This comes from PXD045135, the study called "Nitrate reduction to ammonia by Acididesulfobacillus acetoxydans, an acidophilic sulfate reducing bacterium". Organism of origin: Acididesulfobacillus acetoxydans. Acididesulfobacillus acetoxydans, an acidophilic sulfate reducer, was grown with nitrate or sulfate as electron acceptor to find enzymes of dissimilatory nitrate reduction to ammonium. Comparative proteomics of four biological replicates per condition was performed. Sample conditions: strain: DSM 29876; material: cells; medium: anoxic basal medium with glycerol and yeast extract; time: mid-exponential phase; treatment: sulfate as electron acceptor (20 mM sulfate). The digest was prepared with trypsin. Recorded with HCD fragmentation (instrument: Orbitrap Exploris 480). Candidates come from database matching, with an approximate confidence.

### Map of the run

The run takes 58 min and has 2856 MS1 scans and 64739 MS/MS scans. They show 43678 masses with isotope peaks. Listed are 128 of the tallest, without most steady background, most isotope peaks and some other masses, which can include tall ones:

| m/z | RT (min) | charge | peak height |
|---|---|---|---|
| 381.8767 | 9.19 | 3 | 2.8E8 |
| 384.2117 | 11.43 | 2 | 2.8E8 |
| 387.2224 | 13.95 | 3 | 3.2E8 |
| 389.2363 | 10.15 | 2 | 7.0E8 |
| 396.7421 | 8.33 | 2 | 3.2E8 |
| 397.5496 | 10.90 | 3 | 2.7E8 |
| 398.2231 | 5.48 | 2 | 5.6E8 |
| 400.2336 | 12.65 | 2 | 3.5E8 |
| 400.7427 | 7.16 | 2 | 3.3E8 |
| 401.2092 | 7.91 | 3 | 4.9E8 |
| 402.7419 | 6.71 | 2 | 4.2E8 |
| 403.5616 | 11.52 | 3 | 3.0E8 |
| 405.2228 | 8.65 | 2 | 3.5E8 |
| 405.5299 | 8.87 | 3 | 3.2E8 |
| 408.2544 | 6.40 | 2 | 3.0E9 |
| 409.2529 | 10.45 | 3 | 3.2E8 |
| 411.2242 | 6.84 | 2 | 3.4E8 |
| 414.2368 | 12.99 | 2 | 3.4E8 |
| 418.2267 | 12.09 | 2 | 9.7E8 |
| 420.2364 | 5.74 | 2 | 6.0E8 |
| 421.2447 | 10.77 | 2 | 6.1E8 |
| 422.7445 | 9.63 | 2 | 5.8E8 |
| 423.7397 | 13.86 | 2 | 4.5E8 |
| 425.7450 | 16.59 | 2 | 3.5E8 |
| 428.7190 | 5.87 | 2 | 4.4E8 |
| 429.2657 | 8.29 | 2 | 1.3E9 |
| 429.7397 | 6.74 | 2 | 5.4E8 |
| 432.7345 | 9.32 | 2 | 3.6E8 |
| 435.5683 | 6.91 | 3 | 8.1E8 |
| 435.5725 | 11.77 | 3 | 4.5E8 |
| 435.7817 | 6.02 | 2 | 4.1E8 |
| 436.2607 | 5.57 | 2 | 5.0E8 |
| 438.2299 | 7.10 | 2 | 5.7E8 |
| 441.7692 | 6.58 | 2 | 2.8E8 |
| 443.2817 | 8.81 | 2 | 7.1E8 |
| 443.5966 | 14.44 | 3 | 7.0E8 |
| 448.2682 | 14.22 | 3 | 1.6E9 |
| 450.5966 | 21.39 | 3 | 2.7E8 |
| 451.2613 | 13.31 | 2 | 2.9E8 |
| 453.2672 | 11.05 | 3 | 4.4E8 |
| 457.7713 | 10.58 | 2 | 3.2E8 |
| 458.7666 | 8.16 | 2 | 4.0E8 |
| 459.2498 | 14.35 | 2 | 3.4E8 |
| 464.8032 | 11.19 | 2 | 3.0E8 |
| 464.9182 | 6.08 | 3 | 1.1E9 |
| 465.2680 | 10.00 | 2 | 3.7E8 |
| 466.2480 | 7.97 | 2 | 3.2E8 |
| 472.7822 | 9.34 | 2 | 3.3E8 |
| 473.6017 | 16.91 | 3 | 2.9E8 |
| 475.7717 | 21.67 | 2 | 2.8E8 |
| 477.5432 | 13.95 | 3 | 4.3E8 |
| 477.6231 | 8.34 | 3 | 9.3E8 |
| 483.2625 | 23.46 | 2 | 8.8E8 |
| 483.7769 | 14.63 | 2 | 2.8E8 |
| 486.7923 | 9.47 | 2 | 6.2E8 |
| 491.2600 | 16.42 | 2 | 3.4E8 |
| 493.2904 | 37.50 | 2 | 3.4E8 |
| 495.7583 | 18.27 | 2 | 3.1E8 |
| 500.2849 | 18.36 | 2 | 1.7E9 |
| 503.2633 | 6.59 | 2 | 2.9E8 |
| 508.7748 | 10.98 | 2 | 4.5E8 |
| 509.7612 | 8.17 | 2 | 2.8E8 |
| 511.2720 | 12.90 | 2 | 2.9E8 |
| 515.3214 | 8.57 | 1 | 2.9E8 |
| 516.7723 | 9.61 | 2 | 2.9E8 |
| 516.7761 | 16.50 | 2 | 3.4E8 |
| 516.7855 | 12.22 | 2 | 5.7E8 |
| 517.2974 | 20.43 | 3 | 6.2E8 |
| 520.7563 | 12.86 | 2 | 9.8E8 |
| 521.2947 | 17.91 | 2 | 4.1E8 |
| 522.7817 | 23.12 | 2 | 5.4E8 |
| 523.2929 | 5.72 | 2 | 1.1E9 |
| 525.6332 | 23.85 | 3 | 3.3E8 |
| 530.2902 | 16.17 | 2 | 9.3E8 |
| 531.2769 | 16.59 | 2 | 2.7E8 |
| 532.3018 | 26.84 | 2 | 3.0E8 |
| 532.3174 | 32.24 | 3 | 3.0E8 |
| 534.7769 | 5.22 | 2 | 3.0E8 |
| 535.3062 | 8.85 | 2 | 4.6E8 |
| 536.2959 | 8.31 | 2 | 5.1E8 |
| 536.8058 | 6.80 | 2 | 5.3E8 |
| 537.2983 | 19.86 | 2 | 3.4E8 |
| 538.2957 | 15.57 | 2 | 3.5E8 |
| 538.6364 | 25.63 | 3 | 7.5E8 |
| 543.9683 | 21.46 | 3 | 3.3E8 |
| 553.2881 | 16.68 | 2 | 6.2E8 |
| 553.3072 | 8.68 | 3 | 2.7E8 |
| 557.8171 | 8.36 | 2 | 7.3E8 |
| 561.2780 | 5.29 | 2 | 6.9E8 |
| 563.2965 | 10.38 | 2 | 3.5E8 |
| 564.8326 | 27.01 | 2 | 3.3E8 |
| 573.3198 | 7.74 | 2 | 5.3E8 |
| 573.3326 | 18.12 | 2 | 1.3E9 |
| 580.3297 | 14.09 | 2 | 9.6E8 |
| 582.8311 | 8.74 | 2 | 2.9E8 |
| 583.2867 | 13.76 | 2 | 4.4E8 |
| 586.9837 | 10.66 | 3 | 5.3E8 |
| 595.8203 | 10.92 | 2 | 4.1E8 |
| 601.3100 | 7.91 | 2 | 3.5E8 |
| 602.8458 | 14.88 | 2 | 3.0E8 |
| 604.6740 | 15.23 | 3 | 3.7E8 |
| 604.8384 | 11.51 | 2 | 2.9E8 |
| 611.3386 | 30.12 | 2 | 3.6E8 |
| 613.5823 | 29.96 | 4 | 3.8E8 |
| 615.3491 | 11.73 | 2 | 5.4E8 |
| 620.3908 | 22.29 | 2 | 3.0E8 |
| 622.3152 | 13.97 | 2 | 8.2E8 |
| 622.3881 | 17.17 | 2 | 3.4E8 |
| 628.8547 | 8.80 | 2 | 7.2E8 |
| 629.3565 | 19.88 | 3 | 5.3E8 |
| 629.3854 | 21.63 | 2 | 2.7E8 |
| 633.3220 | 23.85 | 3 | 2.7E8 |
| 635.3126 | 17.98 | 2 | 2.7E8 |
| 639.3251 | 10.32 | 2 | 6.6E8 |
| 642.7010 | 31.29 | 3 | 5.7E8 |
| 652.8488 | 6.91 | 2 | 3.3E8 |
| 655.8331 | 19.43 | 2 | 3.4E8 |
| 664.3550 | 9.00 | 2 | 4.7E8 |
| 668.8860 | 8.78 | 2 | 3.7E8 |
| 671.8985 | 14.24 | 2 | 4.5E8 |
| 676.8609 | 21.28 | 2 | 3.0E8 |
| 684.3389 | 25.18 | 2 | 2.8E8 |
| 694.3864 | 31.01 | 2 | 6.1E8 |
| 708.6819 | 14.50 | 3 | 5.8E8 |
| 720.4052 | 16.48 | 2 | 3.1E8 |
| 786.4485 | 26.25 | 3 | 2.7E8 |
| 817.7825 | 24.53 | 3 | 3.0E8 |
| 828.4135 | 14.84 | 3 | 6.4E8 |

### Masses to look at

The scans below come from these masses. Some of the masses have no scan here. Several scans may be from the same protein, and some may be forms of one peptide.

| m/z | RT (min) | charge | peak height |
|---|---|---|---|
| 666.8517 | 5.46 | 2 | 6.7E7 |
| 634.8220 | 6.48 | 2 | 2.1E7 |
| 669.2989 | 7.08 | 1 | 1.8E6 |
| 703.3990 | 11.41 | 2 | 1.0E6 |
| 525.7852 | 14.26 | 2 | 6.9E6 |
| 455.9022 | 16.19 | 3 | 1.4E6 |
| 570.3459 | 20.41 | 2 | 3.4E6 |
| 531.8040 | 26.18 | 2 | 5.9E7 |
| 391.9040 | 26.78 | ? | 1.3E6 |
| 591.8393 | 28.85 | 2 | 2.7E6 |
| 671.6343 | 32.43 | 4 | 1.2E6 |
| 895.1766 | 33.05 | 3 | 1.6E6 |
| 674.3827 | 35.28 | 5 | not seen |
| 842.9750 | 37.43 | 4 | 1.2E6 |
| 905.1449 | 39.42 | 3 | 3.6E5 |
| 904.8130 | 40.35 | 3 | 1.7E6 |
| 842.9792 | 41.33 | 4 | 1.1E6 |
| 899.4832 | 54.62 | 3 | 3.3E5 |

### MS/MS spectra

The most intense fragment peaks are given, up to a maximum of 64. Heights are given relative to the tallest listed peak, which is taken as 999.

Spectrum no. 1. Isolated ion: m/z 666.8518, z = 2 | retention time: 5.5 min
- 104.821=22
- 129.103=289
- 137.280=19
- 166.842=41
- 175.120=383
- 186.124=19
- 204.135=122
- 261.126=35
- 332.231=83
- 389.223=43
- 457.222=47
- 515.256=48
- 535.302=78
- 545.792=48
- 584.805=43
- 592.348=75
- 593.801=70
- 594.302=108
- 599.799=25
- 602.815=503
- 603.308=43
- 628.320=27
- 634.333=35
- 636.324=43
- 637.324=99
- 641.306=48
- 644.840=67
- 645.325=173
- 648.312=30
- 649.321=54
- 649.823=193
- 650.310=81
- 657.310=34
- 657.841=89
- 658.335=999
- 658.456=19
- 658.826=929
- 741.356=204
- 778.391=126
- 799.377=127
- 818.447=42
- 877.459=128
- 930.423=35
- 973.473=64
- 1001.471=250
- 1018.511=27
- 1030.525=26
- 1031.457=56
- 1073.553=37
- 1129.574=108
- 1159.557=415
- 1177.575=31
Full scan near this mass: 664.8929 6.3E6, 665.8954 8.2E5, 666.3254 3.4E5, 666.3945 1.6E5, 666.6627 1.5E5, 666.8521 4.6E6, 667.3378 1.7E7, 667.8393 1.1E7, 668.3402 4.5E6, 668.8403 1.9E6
Peak labels:
y_2 +GK: 204.14
y_3 +K: 332.23
y_5 +PY: 592.35
y_7 +PE: 818.45
b_4: 515.26
b_6 +PE: 741.36
b_8 +PY: 1001.47
b_9 +K: 1129.57
b_10++ +G: 593.80
y_1-H2O: 129.10
y_2-H2O: 186.12
b_5-H2O: 594.30
a_8: 973.47
p-H2O++: 657.84
p-NH3++: 658.34
int PYK: 389.22
Candidate sequences:
  TQREPEPYKGK	secure, 99%
Source protein: Large ribosomal subunit protein uL6 (rplF, A0A8S0XAN4)
Looks chimeric with: ENGRVGGEMTKR, charge 2, m/z 667.34; its peaks: y_1 175.12, y_4 535.30, y_7 778.39, b_8 799.38, y_8 877.46, b_10 1031.46, b_11 1159.56

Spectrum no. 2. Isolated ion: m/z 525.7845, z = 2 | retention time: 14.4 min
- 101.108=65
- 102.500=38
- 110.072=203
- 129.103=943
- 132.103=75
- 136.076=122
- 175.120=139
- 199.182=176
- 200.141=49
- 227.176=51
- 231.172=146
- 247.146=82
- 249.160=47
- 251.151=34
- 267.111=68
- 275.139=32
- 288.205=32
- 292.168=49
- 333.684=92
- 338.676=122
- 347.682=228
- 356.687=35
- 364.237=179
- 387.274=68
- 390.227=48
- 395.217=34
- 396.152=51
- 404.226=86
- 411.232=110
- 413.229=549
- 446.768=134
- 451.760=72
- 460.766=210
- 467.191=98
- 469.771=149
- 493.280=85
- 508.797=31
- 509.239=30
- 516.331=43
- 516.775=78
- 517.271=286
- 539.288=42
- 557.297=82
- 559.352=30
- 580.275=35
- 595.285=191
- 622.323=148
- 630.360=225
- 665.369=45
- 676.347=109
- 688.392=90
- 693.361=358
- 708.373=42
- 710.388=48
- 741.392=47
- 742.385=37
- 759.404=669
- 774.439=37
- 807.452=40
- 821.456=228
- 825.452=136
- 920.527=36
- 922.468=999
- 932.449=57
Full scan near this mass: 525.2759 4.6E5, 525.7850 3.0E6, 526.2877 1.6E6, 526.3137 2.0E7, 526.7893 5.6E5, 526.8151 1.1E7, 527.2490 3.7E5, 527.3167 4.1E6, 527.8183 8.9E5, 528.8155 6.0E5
Peak labels:
y_1 +R: 175.12
y_2 +I: 288.21
y_3 +V: 387.27
y_5 +NE: 630.36
y_6 +E: 759.40
y_7 +Y: 922.47
b_2 +KY: 292.17
y_6-H2O: 741.39
b_2-NH3: 275.14
a_1: 101.11
p-H2O++: 516.78
p-NH3++: 517.27
Imm-Y: 136.08
Candidate sequences:
  KYENEVIR	secure, 99%
Source protein: Large ribosomal subunit protein uL6 (rplF, A0A8S0XAN4)

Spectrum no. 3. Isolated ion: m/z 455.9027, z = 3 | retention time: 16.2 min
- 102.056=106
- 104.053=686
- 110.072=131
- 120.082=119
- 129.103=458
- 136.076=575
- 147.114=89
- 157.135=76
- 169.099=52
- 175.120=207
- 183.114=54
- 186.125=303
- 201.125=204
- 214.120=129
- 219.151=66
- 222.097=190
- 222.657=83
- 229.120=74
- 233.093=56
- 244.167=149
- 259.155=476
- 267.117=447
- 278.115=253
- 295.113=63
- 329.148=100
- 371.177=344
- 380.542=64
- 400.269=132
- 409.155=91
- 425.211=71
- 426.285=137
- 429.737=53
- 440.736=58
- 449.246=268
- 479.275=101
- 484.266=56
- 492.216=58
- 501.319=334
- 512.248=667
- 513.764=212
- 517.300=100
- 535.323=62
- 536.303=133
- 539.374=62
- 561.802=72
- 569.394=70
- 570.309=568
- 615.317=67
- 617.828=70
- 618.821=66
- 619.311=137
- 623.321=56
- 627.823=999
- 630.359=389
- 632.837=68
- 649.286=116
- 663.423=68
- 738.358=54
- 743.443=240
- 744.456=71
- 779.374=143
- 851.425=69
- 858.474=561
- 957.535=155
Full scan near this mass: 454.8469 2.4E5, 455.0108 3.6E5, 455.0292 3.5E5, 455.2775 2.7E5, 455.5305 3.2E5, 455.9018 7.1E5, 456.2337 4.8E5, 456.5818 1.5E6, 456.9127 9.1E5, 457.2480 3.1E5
Peak labels:
y_1 +K: 147.11
y_2 +P: 244.17
y_3 +R: 400.27
y_4 +T: 501.32
y_5 +E: 630.36
y_6 +I: 743.44
y_7 +D: 858.47
y_7++: 429.74
y_8 +V: 957.54
y_8++: 479.28
y_9++ +N: 536.30
y_10++ +Y: 617.83
b_2 +MY: 295.11
b_3 +N: 409.16
y_1-H2O: 129.10
a_2: 267.12
int NVD: 329.15
int YNVD: 492.22
Imm-E: 102.06
Imm-M: 104.05
Imm-Y: 136.08
Candidate sequences:
  MYNVDIETRPK	secure, 99%
Source protein: Uncharacterized protein (DEACI_0339, A0A8S0WQ86)

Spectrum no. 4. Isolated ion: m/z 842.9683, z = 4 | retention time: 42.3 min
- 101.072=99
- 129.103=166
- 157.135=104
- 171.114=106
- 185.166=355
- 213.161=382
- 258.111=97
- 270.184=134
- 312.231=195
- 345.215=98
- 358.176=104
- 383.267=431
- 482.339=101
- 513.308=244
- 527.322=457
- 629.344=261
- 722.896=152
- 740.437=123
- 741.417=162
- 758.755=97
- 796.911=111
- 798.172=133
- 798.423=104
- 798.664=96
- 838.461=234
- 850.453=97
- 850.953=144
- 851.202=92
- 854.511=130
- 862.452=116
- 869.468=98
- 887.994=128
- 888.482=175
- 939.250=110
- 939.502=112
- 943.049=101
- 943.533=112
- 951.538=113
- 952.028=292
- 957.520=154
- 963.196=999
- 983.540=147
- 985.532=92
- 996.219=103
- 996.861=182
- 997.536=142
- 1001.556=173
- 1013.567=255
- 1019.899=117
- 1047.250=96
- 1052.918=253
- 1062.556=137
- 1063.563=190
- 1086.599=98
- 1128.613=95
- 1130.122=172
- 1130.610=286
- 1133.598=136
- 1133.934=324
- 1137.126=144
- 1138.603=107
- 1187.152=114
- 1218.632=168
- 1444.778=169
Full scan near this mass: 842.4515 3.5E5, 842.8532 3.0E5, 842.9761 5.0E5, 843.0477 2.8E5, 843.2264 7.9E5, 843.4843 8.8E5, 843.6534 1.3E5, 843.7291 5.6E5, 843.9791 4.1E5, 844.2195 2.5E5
Peak labels:
y_3 +PTK: 345.22
y_5 +PA: 513.31
y_7 +EV: 741.42
y_8 +I: 854.51
y_9 +E: 983.54
b_18++: 952.03
b_22++: 1137.13
y_1-H2O: 129.10
y_20-NH3++: 1063.56
b_18-H2O++: 943.05
b_18-NH3++: 943.53
b_22-NH3++: 1128.61
a_1: 101.07
p-H2O++++: 838.46
Candidate sequences:
  QGN[Deamidated]KLVLTVGKSHPVELTPSEGIEIEVPAPTK	uncertain, 50%
Source protein: Large ribosomal subunit protein uL6 (rplF, A0A8S0XAN4), if the peptide is right

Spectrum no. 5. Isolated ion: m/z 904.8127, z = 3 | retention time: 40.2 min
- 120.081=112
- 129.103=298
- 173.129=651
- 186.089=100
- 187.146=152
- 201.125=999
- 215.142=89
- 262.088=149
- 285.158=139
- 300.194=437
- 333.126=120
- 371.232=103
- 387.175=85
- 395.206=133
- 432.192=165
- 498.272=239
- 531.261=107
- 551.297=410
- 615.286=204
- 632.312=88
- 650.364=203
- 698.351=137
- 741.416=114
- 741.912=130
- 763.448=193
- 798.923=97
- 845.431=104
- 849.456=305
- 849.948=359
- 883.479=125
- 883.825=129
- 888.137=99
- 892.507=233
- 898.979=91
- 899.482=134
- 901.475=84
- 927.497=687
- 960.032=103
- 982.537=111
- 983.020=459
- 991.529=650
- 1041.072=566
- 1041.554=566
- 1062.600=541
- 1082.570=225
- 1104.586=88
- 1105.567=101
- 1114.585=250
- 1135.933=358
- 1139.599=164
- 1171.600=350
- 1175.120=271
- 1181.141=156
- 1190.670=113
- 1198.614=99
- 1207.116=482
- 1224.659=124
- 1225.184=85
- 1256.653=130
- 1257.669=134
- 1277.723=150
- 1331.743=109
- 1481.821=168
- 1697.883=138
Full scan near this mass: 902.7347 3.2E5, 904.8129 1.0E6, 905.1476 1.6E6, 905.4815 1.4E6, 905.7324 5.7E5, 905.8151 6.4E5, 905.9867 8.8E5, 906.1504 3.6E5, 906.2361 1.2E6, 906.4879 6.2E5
Peak labels:
y_3 +GYR: 395.21
y_5 +GV: 551.30
y_6 +V: 650.36
y_7 +L: 763.45
y_8 +E: 892.51
y_10 +GL: 1062.60
y_12 +SK: 1277.72
y_14 +GF: 1481.82
y_14++: 741.42
y_15++ +D: 798.92
y_16 +T: 1697.88
y_16++: 849.46
y_17++ +V: 898.98
y_18++ +G: 927.50
y_19++ +Q: 991.53
y_20++ +V: 1041.07
y_21++ +M[Oxidation]: 1114.59
y_22++ +N: 1171.60
y_23++ +A: 1207.12
y_24++ +V: 1256.65
b_2 +SL: 201.13
b_3 +V: 300.19
b_4 +A: 371.23
b_6 +NM[Oxidation]: 632.31
y_19-H2O++: 982.54
y_19-NH3++: 983.02
y_21-H2O++: 1105.57
y_22-CH4SO++: 1139.60
y_23-CH4SO++: 1175.12
y_23-NH3++: 1198.61
y_24-CH4SO++: 1224.66
b_6-NH3: 615.29
b_17-H2O++: 845.43
a_2: 173.13
p-CH4SO+++: 883.48
int AN: 186.09
int NM[Oxidation]: 262.09
int VAN: 285.16
int ANM[Oxidation]: 333.13
int VANM[Oxidation]: 432.19
Imm-F: 120.08
y_14++ 13C: 741.91
y_17++ 13C: 899.48
Candidate sequences:
  SLVANM[Oxidation]VQGVTDGFSKGLELVGVGYR	secure, 99%
Source protein: Large ribosomal subunit protein uL6 (rplF, A0A8S0XAN4)

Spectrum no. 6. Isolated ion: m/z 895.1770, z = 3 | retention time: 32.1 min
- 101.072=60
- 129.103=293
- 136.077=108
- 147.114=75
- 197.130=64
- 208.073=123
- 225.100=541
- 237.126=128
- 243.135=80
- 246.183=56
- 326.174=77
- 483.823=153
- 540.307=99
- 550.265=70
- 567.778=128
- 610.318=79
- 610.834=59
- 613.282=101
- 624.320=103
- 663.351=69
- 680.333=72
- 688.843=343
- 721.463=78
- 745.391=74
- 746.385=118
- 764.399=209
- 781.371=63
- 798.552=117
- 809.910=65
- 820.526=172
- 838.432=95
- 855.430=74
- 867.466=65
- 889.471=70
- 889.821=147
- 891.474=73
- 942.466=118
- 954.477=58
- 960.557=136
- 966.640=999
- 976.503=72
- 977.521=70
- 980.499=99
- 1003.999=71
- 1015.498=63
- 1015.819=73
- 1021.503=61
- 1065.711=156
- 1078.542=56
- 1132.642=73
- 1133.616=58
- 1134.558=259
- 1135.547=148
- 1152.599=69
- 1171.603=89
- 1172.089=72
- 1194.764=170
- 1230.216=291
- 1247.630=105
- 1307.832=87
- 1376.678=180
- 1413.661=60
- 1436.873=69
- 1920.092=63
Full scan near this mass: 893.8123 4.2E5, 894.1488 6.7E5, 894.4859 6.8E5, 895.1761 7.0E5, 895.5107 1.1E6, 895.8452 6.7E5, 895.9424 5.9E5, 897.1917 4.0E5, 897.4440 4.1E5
Peak labels:
y_1 +K: 147.11
y_2 +V: 246.18
y_7: 798.55
y_9 +PA: 966.64
y_9++: 483.82
y_10 +V: 1065.71
y_11 +E: 1194.76
y_12 +I: 1307.83
y_13 +E: 1436.87
y_18: 1920.09
y_18++: 960.56
y_23++: 1230.22
b_2 +SH: 225.10
b_5 +PVE: 550.27
b_6 +L: 663.35
b_7 +T: 764.40
b_11: 1134.56
b_11++: 567.78
b_12 +I: 1247.63
b_12++: 624.32
b_13 +E: 1376.68
b_13++: 688.84
b_14++ +I: 745.39
b_15++ +E: 809.91
y_1-H2O: 129.10
b_7-H2O: 746.39
int PV: 197.13
int EL: 243.14
int PVE: 326.17
int PVELT: 540.31
int PSEGIE: 613.28
Candidate sequences:
  SHPVELTPSEGIEIEVPAPTKILVK	secure, 99%
Source protein: Large ribosomal subunit protein uL6 (rplF, A0A8S0XAN4)

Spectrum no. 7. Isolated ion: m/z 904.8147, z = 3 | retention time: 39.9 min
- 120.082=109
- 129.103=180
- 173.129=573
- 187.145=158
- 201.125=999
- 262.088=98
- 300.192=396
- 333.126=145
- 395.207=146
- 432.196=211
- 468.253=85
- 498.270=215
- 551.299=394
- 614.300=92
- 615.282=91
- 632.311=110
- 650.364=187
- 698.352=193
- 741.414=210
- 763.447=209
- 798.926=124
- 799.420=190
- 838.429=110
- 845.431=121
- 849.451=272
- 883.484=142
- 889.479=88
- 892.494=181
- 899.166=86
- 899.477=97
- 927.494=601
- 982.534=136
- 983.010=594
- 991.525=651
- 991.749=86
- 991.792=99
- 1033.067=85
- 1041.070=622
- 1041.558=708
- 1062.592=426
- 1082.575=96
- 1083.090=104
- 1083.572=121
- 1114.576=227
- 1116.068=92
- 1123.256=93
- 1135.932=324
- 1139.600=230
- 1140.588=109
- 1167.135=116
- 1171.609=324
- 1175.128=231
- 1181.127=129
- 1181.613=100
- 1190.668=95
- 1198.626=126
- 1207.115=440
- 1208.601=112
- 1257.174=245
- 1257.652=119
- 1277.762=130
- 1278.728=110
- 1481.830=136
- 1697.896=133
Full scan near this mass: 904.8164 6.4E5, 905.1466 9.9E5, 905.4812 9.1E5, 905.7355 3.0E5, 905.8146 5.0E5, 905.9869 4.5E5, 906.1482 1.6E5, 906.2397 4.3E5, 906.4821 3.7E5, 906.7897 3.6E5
Same precursor as scan 5 and at about the same time. Recurring here: scan 5's y_16, y_16++, y_18++, y_19++, y_20++, y_21++, y_22++ and y_23++.
Peak labels:
y_3 +GYR: 395.21
y_5 +GV: 551.30
y_6 +V: 650.36
y_7 +L: 763.45
y_8 +E: 892.49
y_10 +GL: 1062.59
y_14: 1481.83
y_14++: 741.41
y_15++ +D: 798.93
y_16 +T: 1697.90
y_16++: 849.45
y_18++ +GV: 927.49
y_19++ +Q: 991.53
y_20++ +V: 1041.07
y_21++ +M[Oxidation]: 1114.58
y_22++ +N: 1171.61
y_23++ +A: 1207.12
b_2 +SL: 201.13
b_3 +V: 300.19
b_6 +ANM[Oxidation]: 632.31
y_19-H2O++: 982.53
y_19-NH3++: 983.01
y_21-CH4SO++: 1082.58
y_22-CH4SO++: 1139.60
b_5-NH3: 468.25
b_6-H2O: 614.30
b_6-NH3: 615.28
b_17-H2O++: 845.43
a_2: 173.13
p-CH4SO+++: 883.48
int NM[Oxidation]: 262.09
int ANM[Oxidation]: 333.13
int VANM[Oxidation]: 432.20
Imm-F: 120.08
Candidate sequences:
  SLVANM[Oxidation]VQGVTDGFSKGLELVGVGYR	secure, 99%
Source protein: Large ribosomal subunit protein uL6 (rplF, A0A8S0XAN4)

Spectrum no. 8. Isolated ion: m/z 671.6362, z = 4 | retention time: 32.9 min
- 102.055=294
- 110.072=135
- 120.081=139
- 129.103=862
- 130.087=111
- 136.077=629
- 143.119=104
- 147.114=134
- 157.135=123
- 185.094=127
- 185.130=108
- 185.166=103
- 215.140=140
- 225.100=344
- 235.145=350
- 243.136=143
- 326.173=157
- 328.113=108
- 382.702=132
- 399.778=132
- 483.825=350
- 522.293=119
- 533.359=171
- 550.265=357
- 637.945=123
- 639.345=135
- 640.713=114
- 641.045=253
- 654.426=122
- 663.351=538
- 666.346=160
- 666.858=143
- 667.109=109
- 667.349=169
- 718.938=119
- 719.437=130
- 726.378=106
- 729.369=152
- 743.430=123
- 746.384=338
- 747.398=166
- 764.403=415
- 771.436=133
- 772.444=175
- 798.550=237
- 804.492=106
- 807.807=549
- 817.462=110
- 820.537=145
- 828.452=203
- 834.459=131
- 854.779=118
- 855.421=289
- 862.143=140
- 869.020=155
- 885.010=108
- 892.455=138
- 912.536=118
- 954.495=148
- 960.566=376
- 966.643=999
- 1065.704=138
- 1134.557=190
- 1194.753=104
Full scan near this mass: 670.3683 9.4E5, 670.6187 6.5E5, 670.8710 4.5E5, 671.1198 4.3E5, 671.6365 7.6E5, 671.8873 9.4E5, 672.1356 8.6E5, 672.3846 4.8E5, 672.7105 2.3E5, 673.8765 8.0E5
The same neutral mass as scan 6, at another charge. Shared peaks include that scan's b_11, y_1, y_7, y_9, y_9++, y_10, y_11 and y_18++.
Peak labels:
y_1 +K: 147.11
y_7: 798.55
y_7++: 399.78
y_9 +PA: 966.64
y_9++: 483.83
y_10 +V: 1065.70
y_10++: 533.36
y_11 +E: 1194.75
y_12++ +I: 654.43
y_13++ +E: 718.94
y_18++: 960.57
y_18+++: 640.71
b_2 +SH: 225.10
b_5 +PVE: 550.27
b_6 +L: 663.35
b_7 +T: 764.40
b_7++: 382.70
b_11: 1134.56
y_1-H2O: 129.10
y_1-NH3: 130.09
b_7-H2O: 746.38
int PS: 185.09
int LT: 215.14
int EL: 243.14
int PVE: 326.17
Imm-E: 102.06
Imm-H: 110.07
y_18+++ 13C: 641.05
y_13++ 13C: 719.44
Candidate sequences:
  SHPVELTPSEGIEIEVPAPTKILVK	secure, 99%
Source protein: Large ribosomal subunit protein uL6 (rplF, A0A8S0XAN4)

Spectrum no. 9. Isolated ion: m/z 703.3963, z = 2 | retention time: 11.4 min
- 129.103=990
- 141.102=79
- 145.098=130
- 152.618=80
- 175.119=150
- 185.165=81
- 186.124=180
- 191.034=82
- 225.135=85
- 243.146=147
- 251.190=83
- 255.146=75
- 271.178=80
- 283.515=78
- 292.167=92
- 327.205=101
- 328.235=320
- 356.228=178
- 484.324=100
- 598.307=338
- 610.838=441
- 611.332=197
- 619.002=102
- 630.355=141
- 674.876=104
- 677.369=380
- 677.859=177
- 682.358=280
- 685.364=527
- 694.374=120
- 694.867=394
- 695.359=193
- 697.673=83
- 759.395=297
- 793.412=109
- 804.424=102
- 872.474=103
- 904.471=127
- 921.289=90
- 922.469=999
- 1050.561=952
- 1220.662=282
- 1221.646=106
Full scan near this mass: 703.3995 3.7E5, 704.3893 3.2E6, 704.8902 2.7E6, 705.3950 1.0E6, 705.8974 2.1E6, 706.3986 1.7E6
Relative to scan 2, this peptide measures about 355.22 Da heavier. Shared peaks include that scan's y_1, y_5, y_6 and y_7.
Peak labels:
y_1 +R: 175.12
y_5: 630.36
y_6 +E: 759.40
y_7 +Y: 922.47
y_8 +K: 1050.56
y_10 +GI: 1220.66
y_10++: 610.84
y_11++ +K: 674.88
b_2 +GK: 186.12
b_3 +G: 243.15
b_4 +I: 356.23
b_5 +K: 484.32
y_2-NH3: 271.18
b_3-H2O: 225.14
b_8-H2O: 872.47
a_4: 328.24
p-H2O++: 694.37
p-NH3++: 694.87
int KY: 292.17
Candidate sequences:
  GKGIKYENEVIR	secure, 99%
Source protein: Large ribosomal subunit protein uL6 (rplF, A0A8S0XAN4)

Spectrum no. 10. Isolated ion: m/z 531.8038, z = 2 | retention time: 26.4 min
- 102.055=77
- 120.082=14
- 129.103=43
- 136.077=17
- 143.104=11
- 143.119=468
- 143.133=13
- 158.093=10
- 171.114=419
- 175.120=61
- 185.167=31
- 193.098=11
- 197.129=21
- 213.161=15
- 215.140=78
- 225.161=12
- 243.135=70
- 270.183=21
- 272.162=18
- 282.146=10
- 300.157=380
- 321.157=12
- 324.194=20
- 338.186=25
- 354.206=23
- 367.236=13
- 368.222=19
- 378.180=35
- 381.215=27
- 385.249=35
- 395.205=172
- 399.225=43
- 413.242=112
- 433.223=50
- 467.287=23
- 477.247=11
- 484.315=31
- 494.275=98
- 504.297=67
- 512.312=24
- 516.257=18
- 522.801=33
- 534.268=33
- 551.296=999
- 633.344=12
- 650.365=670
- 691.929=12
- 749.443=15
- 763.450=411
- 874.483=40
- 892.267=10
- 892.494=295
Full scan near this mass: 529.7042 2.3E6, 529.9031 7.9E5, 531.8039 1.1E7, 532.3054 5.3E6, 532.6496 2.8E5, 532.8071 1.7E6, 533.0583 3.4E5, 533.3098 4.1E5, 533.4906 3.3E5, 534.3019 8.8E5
Relative to scan 5, this peptide measures about 1649.82 Da lighter. Recurring here: that scan's y_3, y_5, y_6, y_7 and y_8.
Peak labels:
y_1 +R: 175.12
y_2 +Y: 338.19
y_3 +G: 395.21
y_4 +V: 494.28
y_5 +G: 551.30
y_6 +V: 650.37
y_7 +L: 763.45
y_8 +E: 892.49
b_2 +GL: 171.11
b_3 +E: 300.16
b_4 +L: 413.24
b_5 +V: 512.31
y_1-NH3: 158.09
y_2-NH3: 321.16
y_3-NH3: 378.18
y_4-NH3: 477.25
y_5-NH3: 534.27
y_6-NH3: 633.34
y_8-H2O: 874.48
b_3-H2O: 282.15
a_2: 143.12
a_3: 272.16
a_4: 385.25
a_5: 484.32
p-H2O++: 522.80
int LV-CO: 185.17
int LV: 213.16
int LE-CO: 215.14
int LE: 243.14
int LVG: 270.18
int ELVG: 399.23
Imm-E: 102.06
Imm-Y: 136.08
Candidate sequences:
  GLELVGVGYR	secure, 99%
Source protein: Large ribosomal subunit protein uL6 (rplF, A0A8S0XAN4)

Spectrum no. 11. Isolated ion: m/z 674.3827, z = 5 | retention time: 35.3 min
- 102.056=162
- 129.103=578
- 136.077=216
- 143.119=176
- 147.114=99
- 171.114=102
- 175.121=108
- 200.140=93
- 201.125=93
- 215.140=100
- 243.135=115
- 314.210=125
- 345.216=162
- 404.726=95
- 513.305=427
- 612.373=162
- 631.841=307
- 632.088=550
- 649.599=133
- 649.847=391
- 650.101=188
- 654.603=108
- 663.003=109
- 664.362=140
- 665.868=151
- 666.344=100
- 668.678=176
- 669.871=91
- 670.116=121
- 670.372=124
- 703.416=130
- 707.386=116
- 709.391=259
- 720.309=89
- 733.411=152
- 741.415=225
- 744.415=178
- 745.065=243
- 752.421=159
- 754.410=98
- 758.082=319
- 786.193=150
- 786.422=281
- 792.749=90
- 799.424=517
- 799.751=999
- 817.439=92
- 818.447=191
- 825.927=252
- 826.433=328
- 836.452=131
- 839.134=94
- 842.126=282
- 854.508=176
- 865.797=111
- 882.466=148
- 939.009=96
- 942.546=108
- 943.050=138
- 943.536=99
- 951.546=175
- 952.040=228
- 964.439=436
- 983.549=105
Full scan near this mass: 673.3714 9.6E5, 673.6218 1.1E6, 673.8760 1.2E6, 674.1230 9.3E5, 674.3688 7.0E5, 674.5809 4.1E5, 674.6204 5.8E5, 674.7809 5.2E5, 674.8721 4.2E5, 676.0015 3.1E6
Peak labels:
y_1 +K: 147.11
y_3 +PT: 345.22
y_5 +PA: 513.31
y_6 +V: 612.37
y_7 +E: 741.42
y_9 +EI: 983.55
b_8: 854.51
b_18++: 951.55
b_22+++: 758.08
y_1-H2O: 129.10
b_18-H2O++: 942.55
Imm-E: 102.06
b_18-H2O++ 13C: 943.05
b_18++ 13C: 952.04
Candidate sequences:
  QGNKLVLTVGKSHPVELTPSEGIEIEVPAPTK	probable, 90%
Source protein: Large ribosomal subunit protein uL6 (rplF, A0A8S0XAN4)

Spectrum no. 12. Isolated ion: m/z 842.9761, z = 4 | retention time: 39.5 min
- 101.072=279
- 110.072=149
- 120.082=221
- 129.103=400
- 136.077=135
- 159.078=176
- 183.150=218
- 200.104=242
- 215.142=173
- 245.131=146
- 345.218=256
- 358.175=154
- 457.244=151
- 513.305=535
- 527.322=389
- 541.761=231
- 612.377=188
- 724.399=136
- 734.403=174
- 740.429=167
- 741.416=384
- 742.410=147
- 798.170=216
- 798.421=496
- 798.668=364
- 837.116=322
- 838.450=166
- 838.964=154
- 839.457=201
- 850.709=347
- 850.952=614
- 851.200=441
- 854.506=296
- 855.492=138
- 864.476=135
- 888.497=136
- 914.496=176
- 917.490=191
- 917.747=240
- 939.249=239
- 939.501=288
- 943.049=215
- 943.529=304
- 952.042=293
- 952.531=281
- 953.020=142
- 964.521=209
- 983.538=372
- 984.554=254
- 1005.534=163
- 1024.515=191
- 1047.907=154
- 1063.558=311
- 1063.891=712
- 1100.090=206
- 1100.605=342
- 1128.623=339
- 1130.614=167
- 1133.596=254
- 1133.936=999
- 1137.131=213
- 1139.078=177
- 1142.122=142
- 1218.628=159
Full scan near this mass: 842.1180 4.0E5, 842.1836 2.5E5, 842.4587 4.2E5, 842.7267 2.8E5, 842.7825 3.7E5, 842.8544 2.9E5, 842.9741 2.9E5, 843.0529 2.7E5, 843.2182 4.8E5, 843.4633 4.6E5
Peak labels:
y_3 +PTK: 345.22
y_5 +PA: 513.31
y_6 +V: 612.38
y_7 +E: 741.42
y_8 +I: 854.51
y_9 +E: 983.54
b_8: 855.49
b_18++: 952.04
b_22++: 1137.13
y_1-H2O: 129.10
y_7-NH3: 724.40
y_20-NH3++: 1063.56
b_18-H2O++: 943.05
b_18-NH3++: 943.53
b_21-NH3++: 1100.09
b_22-NH3++: 1128.62
a_1: 101.07
p-H2O++++: 838.45
Imm-H: 110.07
Candidate sequences:
  QGN[Deamidated]KLVLTVGKSHPVELTPSEGIEIEVPAPTK	uncertain, 50%
  QGNKLVLTVGKSHPVELTPSEGIEIEVPAPTK selected as M+1	outside chance, 30%
Source protein: Large ribosomal subunit protein uL6 (rplF, A0A8S0XAN4), if the peptide is right

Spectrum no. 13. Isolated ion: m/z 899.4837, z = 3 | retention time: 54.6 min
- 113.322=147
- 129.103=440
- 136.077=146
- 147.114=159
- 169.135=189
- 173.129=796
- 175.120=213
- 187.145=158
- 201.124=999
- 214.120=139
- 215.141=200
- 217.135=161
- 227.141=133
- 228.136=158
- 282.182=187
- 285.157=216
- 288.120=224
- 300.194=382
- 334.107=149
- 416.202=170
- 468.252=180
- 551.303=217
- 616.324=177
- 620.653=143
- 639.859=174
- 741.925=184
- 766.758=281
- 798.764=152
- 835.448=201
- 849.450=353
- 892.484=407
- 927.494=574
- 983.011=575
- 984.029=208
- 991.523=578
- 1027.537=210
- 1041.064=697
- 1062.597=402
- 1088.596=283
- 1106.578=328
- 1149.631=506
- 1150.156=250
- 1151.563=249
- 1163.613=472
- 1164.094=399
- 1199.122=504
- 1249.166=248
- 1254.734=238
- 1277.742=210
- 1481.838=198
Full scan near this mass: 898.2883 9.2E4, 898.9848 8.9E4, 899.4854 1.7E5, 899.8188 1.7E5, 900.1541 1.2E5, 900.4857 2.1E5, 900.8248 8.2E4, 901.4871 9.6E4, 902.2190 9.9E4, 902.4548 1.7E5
Relative to scan 5, the neutral mass is about 15.99 Da lighter. The peaks in common include scan 5's y_5, y_10, y_12, y_14, y_16++, y_18++, y_19++ and y_20++. Moved by the same mass, divided by the ion's charge: that scan's b_6 to 616.32, y_21++ to 1106.58, y_22++ to 1163.61, y_23++ to 1199.12.
Peak labels:
y_1 +R: 175.12
y_5: 551.30
y_8 +ELV: 892.48
y_10 +GL: 1062.60
y_12 +SK: 1277.74
y_14 +GF: 1481.84
y_16++ +TD: 849.45
y_18++ +GV: 927.49
y_19++ +Q: 991.52
y_20++ +V: 1041.06
y_21++ +M: 1106.58
y_22++ +N: 1163.61
y_23++ +A: 1199.12
b_2 +SL: 201.12
b_3 +V: 300.19
b_6 +ANM: 616.32
y_19-NH3++: 983.01
b_3-H2O: 282.18
b_5-NH3: 468.25
a_2: 173.13
int GVG: 214.12
int VQ: 228.14
int VAN: 285.16
int VANM: 416.20
Imm-Y: 136.08
Candidate sequences:
  SLVANMVQGVTDGFSKGLELVGVGYR	secure, 98%
Source protein: Large ribosomal subunit protein uL6 (rplF, A0A8S0XAN4)

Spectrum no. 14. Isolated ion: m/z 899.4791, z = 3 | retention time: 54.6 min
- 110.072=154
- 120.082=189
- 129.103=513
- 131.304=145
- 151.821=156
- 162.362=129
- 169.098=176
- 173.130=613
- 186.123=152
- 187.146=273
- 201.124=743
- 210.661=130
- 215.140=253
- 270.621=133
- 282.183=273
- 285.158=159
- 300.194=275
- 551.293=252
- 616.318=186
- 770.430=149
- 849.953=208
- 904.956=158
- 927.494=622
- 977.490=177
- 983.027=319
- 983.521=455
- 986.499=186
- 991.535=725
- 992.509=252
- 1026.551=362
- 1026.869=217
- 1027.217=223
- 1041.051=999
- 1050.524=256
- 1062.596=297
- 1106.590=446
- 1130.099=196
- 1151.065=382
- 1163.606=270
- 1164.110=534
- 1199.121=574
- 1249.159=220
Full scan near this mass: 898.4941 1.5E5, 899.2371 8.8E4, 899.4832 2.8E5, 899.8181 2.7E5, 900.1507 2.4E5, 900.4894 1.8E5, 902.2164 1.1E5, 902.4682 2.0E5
Same precursor as scan 13 and at about the same time. Shared peaks include that scan's y_5, y_10, y_18++, y_19++, y_20++, y_21++, y_22++ and y_23++.
Peak labels:
y_5: 551.29
y_10: 1062.60
y_18++: 927.49
y_19++ +Q: 991.54
y_20++ +V: 1041.05
y_21++ +M: 1106.59
y_22++ +N: 1163.61
y_23++ +A: 1199.12
b_2 +SL: 201.12
b_3 +V: 300.19
b_6 +ANM: 616.32
y_19-NH3++: 983.03
b_3-H2O: 282.18
a_2: 173.13
int KG: 186.12
int VAN: 285.16
Imm-F: 120.08
y_19-NH3++ 13C: 983.52
y_22++ 13C: 1164.11
Candidate sequences:
  SLVANMVQGVTDGFSKGLELVGVGYR	probable, 90%
Source protein: Large ribosomal subunit protein uL6 (rplF, A0A8S0XAN4)

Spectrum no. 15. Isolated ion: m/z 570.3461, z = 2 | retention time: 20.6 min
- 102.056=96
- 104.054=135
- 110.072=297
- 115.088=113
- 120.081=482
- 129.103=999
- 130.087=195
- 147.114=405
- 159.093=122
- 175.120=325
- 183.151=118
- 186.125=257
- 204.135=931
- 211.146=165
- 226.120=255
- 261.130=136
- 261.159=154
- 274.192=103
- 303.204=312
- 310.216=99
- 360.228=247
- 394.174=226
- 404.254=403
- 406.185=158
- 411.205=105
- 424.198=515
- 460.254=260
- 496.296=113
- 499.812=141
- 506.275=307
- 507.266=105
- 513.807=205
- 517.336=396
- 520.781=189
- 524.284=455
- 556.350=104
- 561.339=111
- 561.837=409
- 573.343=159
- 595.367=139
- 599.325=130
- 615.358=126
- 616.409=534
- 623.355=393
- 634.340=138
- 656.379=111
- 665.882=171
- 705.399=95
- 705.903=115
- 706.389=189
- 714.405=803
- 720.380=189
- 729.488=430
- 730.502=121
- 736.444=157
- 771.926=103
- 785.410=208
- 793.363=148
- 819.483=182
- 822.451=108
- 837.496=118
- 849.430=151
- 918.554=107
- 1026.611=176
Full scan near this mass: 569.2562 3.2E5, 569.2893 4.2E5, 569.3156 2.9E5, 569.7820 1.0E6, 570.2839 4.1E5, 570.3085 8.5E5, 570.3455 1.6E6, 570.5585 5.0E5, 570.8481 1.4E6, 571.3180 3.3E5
Peak labels:
y_1 +K: 147.11
y_2 +G: 204.14
y_3 +V: 303.20
y_4 +T: 404.25
y_5 +L: 517.34
y_6 +V: 616.41
y_7 +L: 729.49
b_4: 411.21
b_5 +L: 524.28
b_6 +V: 623.36
b_7 +L: 736.44
b_8 +T: 837.50
y_1-H2O: 129.10
y_1-NH3: 130.09
y_2-H2O: 186.13
b_4-NH3: 394.17
b_5-H2O: 506.28
b_5-NH3: 507.27
b_8-H2O: 819.48
b_9-H2O: 918.55
p-H2O++: 561.34
p-NH3++: 561.84
Candidate sequences:
  [Gln->pyro-Glu]-QGNKLVLTVGK	secure, 99%
Source protein: Large ribosomal subunit protein uL6 (rplF, A0A8S0XAN4)

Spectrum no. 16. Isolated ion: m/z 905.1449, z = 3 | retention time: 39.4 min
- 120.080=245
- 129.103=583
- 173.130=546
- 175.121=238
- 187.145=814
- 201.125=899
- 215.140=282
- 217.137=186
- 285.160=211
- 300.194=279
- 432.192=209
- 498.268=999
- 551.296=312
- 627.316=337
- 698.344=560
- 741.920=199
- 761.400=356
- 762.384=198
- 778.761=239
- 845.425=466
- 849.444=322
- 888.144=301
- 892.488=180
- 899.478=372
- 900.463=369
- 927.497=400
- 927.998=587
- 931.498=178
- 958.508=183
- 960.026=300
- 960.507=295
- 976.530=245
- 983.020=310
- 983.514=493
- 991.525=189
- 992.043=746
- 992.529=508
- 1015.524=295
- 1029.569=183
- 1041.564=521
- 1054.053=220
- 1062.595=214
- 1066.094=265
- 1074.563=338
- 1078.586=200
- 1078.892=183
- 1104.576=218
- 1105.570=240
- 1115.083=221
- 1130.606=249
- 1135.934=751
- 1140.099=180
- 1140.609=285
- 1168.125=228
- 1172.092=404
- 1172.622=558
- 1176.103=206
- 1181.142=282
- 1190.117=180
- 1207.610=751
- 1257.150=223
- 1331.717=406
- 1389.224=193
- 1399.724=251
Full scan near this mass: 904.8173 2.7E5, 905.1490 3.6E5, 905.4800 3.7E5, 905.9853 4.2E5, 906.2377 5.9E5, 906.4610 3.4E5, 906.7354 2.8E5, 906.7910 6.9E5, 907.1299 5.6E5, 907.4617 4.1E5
Peak labels:
y_1 +R: 175.12
y_5: 551.30
y_8 +ELV: 892.49
y_10 +GL: 1062.60
y_16++: 849.44
y_18++ +GV: 927.50
y_19++ +Q: 991.53
y_22++ +N[Deamidated]M[Oxidation]V: 1172.09
y_23++ +A: 1207.61
y_24++ +V: 1257.15
b_2 +SL: 201.13
b_3 +V: 300.19
y_19-NH3++: 983.02
y_21-H2O++: 1105.57
y_22-CH4SO++: 1140.10
a_2: 173.13
int M[Oxidation]VQG: 432.19
Imm-F: 120.08
y_18++ 13C: 928.00
y_19-NH3++ 13C: 983.51
y_22-CH4SO++ 13C: 1140.61
Candidate sequences:
  SLVAN[Deamidated]M[Oxidation]VQGVTDGFSKGLELVGVGYR	outside chance, 35%
  SLVANM[Oxidation]VQ[Deamidated]GVTDGFSKGLELVGVGYR	outside chance, 25%
  SLVANM[Oxidation]VQGVTDGFSKGLELVGVGYR selected as M+1	outside chance, 20%
Source protein: Large ribosomal subunit protein uL6 (rplF, A0A8S0XAN4)

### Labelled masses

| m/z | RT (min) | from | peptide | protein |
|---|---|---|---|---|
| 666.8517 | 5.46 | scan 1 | TQREPEPYKGK | rplF |
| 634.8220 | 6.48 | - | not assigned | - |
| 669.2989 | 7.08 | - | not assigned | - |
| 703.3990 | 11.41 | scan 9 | GKGIKYENEVIR | rplF |
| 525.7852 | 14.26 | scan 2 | KYENEVIR | rplF |
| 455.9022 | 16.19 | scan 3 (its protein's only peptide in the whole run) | MYNVDIETRPK | Uncharacterized protein (A0A8S0WQ86) (rests on one peptide) |
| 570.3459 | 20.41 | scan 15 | [Gln->pyro-Glu]-QGNKLVLTVGK | rplF |
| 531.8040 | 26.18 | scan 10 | GLELVGVGYR | rplF |
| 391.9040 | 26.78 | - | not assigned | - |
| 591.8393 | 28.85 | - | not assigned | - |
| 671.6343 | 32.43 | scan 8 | SHPVELTPSEGIEIEVPAPTKILVK | rplF |
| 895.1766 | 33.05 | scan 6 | SHPVELTPSEGIEIEVPAPTKILVK | rplF |
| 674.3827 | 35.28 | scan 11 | QGNKLVLTVGKSHPVELTPSEGIEIEVPAPTK | rplF |
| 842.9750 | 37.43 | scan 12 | QGN[Deamidated]KLVLTVGKSHPVELTPSEGIEIEVPAPTK (only a guess) | rplF, if the peptide is right |
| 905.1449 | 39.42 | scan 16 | SLVAN[Deamidated]M[Oxidation]VQGVTDGFSKGLELVGVGYR (modification uncertain) | rplF |
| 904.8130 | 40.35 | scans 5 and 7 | SLVANM[Oxidation]VQGVTDGFSKGLELVGVGYR | rplF |
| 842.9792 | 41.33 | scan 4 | QGN[Deamidated]KLVLTVGKSHPVELTPSEGIEIEVPAPTK (only a guess) | rplF, if the peptide is right |
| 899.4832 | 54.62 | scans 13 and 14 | SLVANMVQGVTDGFSKGLELVGVGYR | rplF |

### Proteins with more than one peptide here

- Scans 1, 2, 5, 6, 7, 8, 9, 10, 11, 13, 14, 15 and 16: 8 peptides of Large ribosomal subunit protein uL6 (rplF, A0A8S0XAN4). These scans cover residues 70-95, 99-134 and 150-170 of its 184 residues. Scans 4 and 12 may belong here too.